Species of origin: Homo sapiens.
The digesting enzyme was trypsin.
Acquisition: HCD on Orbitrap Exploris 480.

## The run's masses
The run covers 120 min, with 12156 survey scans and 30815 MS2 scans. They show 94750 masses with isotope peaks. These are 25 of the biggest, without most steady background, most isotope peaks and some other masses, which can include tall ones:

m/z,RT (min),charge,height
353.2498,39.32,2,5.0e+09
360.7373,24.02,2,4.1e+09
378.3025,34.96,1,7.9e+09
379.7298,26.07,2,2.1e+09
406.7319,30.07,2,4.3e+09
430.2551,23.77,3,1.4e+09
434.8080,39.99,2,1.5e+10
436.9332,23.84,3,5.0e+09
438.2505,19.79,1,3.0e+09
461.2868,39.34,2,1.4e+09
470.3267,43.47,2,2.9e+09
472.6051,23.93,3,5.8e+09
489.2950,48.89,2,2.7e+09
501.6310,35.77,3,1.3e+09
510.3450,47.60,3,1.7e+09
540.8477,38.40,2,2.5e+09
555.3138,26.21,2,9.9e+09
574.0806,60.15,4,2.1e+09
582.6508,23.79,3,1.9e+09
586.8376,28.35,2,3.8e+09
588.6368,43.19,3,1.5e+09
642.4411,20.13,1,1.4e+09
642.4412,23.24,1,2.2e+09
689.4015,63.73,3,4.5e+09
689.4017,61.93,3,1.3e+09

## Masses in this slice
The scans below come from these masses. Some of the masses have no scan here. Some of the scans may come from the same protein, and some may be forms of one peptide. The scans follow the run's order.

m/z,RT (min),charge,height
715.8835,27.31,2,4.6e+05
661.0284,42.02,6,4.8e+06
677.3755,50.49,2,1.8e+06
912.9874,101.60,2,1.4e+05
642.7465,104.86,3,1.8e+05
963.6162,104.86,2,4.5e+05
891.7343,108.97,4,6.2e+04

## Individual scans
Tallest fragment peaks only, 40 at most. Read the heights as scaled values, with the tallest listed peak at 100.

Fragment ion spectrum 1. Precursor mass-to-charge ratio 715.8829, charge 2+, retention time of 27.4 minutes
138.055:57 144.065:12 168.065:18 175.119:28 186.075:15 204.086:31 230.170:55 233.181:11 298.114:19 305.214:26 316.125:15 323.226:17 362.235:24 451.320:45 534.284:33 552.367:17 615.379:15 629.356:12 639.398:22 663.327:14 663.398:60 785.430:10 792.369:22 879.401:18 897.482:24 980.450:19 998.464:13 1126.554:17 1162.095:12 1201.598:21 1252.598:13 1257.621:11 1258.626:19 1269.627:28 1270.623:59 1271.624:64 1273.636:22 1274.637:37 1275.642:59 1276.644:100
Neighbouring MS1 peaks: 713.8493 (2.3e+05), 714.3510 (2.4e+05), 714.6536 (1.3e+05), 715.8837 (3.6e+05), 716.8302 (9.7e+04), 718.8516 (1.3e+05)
Peptide: [TMTpro]-GEDGESTK[TMTpro]
Probability correct: 99%
Peaks accounted for:
m/z 451.320: y1
m/z 552.367: y2
m/z 639.398: y3
m/z 362.235: b1
m/z 663.327: b4
m/z 792.369: b5
m/z 879.401: b6
m/z 980.450: b7
m/z 305.214: cleaved tag

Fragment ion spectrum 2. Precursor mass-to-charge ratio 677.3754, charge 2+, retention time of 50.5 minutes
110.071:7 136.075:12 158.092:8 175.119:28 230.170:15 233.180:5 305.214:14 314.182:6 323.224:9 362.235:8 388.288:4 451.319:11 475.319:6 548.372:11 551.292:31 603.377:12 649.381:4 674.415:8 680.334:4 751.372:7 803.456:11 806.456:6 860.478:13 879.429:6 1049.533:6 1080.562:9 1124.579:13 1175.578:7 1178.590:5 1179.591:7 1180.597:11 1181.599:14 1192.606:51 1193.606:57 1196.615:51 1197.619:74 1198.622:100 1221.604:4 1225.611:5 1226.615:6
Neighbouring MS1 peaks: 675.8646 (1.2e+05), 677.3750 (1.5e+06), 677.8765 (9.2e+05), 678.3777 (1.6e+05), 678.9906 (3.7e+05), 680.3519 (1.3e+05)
Peptide: [TMTpro]-GLQAQ[Deamidated]GYGVR
Probability correct: 99%
Peaks accounted for:
m/z 175.119: y1
m/z 551.292: y5
m/z 680.334: y6
m/z 751.372: y7
m/z 879.429: y8
m/z 362.235: b1
m/z 475.319: b2
m/z 603.377: b3
m/z 674.415: b4
m/z 803.456: b5
m/z 860.478: b6
m/z 1080.562: b8
m/z 158.092: y1-NH3
m/z 314.182: y3-NH3
m/z 136.075: imm Y
m/z 305.214: cleaved tag

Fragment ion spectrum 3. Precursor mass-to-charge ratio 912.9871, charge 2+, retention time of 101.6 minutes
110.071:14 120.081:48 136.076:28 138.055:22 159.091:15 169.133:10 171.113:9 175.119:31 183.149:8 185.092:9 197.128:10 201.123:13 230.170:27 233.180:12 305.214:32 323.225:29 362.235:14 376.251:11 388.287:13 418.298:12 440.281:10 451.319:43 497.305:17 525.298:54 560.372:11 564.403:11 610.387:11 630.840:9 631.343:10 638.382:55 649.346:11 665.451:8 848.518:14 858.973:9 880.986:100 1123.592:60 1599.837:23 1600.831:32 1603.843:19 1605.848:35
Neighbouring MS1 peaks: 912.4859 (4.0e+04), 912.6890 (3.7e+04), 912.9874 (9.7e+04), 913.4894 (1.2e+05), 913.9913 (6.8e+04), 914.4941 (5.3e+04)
Peptide: [TMTpro]-GYIPIYTPFFM[Oxidation]R
Probability correct: 90%
Peaks accounted for:
m/z 175.119: y1
m/z 362.235: b1
m/z 525.298: b2
m/z 638.382: b3
m/z 848.518: b5
m/z 649.346: y5-CH4SO
m/z 1123.592: y9-CH4SO
m/z 497.305: a2
m/z 610.387: a3
m/z 880.986: prec-CH4SO(2+)
m/z 120.081: imm F
m/z 136.076: imm Y
m/z 305.214: cleaved tag

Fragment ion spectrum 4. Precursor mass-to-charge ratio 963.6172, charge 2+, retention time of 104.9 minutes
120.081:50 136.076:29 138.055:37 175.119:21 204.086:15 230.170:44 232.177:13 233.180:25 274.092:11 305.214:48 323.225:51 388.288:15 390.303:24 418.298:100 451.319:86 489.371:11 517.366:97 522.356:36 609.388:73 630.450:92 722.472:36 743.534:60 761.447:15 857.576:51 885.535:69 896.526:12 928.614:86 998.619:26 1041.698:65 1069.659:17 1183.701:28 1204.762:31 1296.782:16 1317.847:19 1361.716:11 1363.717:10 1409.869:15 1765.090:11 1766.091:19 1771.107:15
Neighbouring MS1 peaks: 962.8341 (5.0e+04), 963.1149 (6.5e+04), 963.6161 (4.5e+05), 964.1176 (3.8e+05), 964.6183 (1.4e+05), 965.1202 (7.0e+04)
Peptide: [TMTpro]-LVLLNAIYLSAK[TMTpro]
Probability correct: 99%
Peaks accounted for:
m/z 451.319: y1
m/z 522.356: y2
m/z 609.388: y3
m/z 722.472: y4
m/z 885.535: y5
m/z 998.619: y6
m/z 1069.659: y7
m/z 1183.701: y8
m/z 1296.782: y9
m/z 1409.869: y10
m/z 418.298: b1
m/z 517.366: b2
m/z 630.450: b3
m/z 743.534: b4
m/z 857.576: b5
m/z 928.614: b6
m/z 1041.698: b7
m/z 1204.762: b8
m/z 1317.847: b9
m/z 390.303: a1
m/z 489.371: a2
m/z 136.076: imm Y
m/z 305.214: cleaved tag

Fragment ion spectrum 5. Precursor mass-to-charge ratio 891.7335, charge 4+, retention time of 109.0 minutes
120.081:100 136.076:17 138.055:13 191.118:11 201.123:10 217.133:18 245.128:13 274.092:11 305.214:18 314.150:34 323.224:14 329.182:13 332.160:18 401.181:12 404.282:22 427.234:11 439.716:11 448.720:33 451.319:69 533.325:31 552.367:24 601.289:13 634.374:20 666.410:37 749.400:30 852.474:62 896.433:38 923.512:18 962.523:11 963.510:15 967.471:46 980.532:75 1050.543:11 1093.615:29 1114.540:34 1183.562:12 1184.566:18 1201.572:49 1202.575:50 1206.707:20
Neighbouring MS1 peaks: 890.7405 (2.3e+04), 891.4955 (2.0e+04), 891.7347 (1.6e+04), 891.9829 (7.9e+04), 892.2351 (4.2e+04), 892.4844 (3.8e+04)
Peptide: [TMTpro]-VETN[Deamidated]M[Oxidation]AFSPFSIASLLTQVLLGAGENTK[TMTpro]
Probability correct: 99%
Peaks accounted for:
m/z 451.319: y1
m/z 552.367: y2
m/z 666.410: y3
m/z 852.474: y5
m/z 923.512: y6
m/z 980.532: y7
m/z 1093.615: y8
m/z 1206.707: y9
m/z 404.282: b1
m/z 533.325: b2
m/z 634.374: b3
m/z 749.400: b4
m/z 896.433: b5
m/z 967.471: b6
m/z 1114.540: b7
m/z 1201.572: b8
m/z 962.523: y7-H2O
m/z 963.510: y7-NH3
m/z 1050.543: b7-CH4SO
m/z 1183.562: b8-H2O
m/z 201.123: int SI
m/z 217.133: int PF-CO
m/z 245.128: int PF
m/z 314.150: int FSP-H2O
m/z 329.182: int TQV
m/z 332.160: int FSP
m/z 120.081: imm F
m/z 305.214: cleaved tag
m/z 1202.575: b8 M+1

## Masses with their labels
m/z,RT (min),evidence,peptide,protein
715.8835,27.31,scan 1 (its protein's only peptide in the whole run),[TMTpro]-GEDGESTK[TMTpro],MYCBP2 (rests on one peptide)
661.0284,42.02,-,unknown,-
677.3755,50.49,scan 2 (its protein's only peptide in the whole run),[TMTpro]-GLQAQ[Deamidated]GYGVR,TNFSF12 (or a close relative) (rests on one peptide)
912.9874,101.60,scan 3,[TMTpro]-GYIPIYTPFFM[Oxidation]R,SARS1
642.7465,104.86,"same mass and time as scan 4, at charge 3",[TMTpro]-LVLLNAIYLSAK[TMTpro],SERPING1
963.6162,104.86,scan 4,[TMTpro]-LVLLNAIYLSAK[TMTpro],SERPING1
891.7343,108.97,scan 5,[TMTpro]-VETN[Deamidated]M[Oxidation]AFSPFSIASLLTQVLLGAGENTK[TMTpro],SERPING1

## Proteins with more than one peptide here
- Scans 4 and 5: 2 peptides of Plasma protease C1 inhibitor (SERPING1, P05155). These scans cover residues 163-190 and 287-298 of its 500 residues.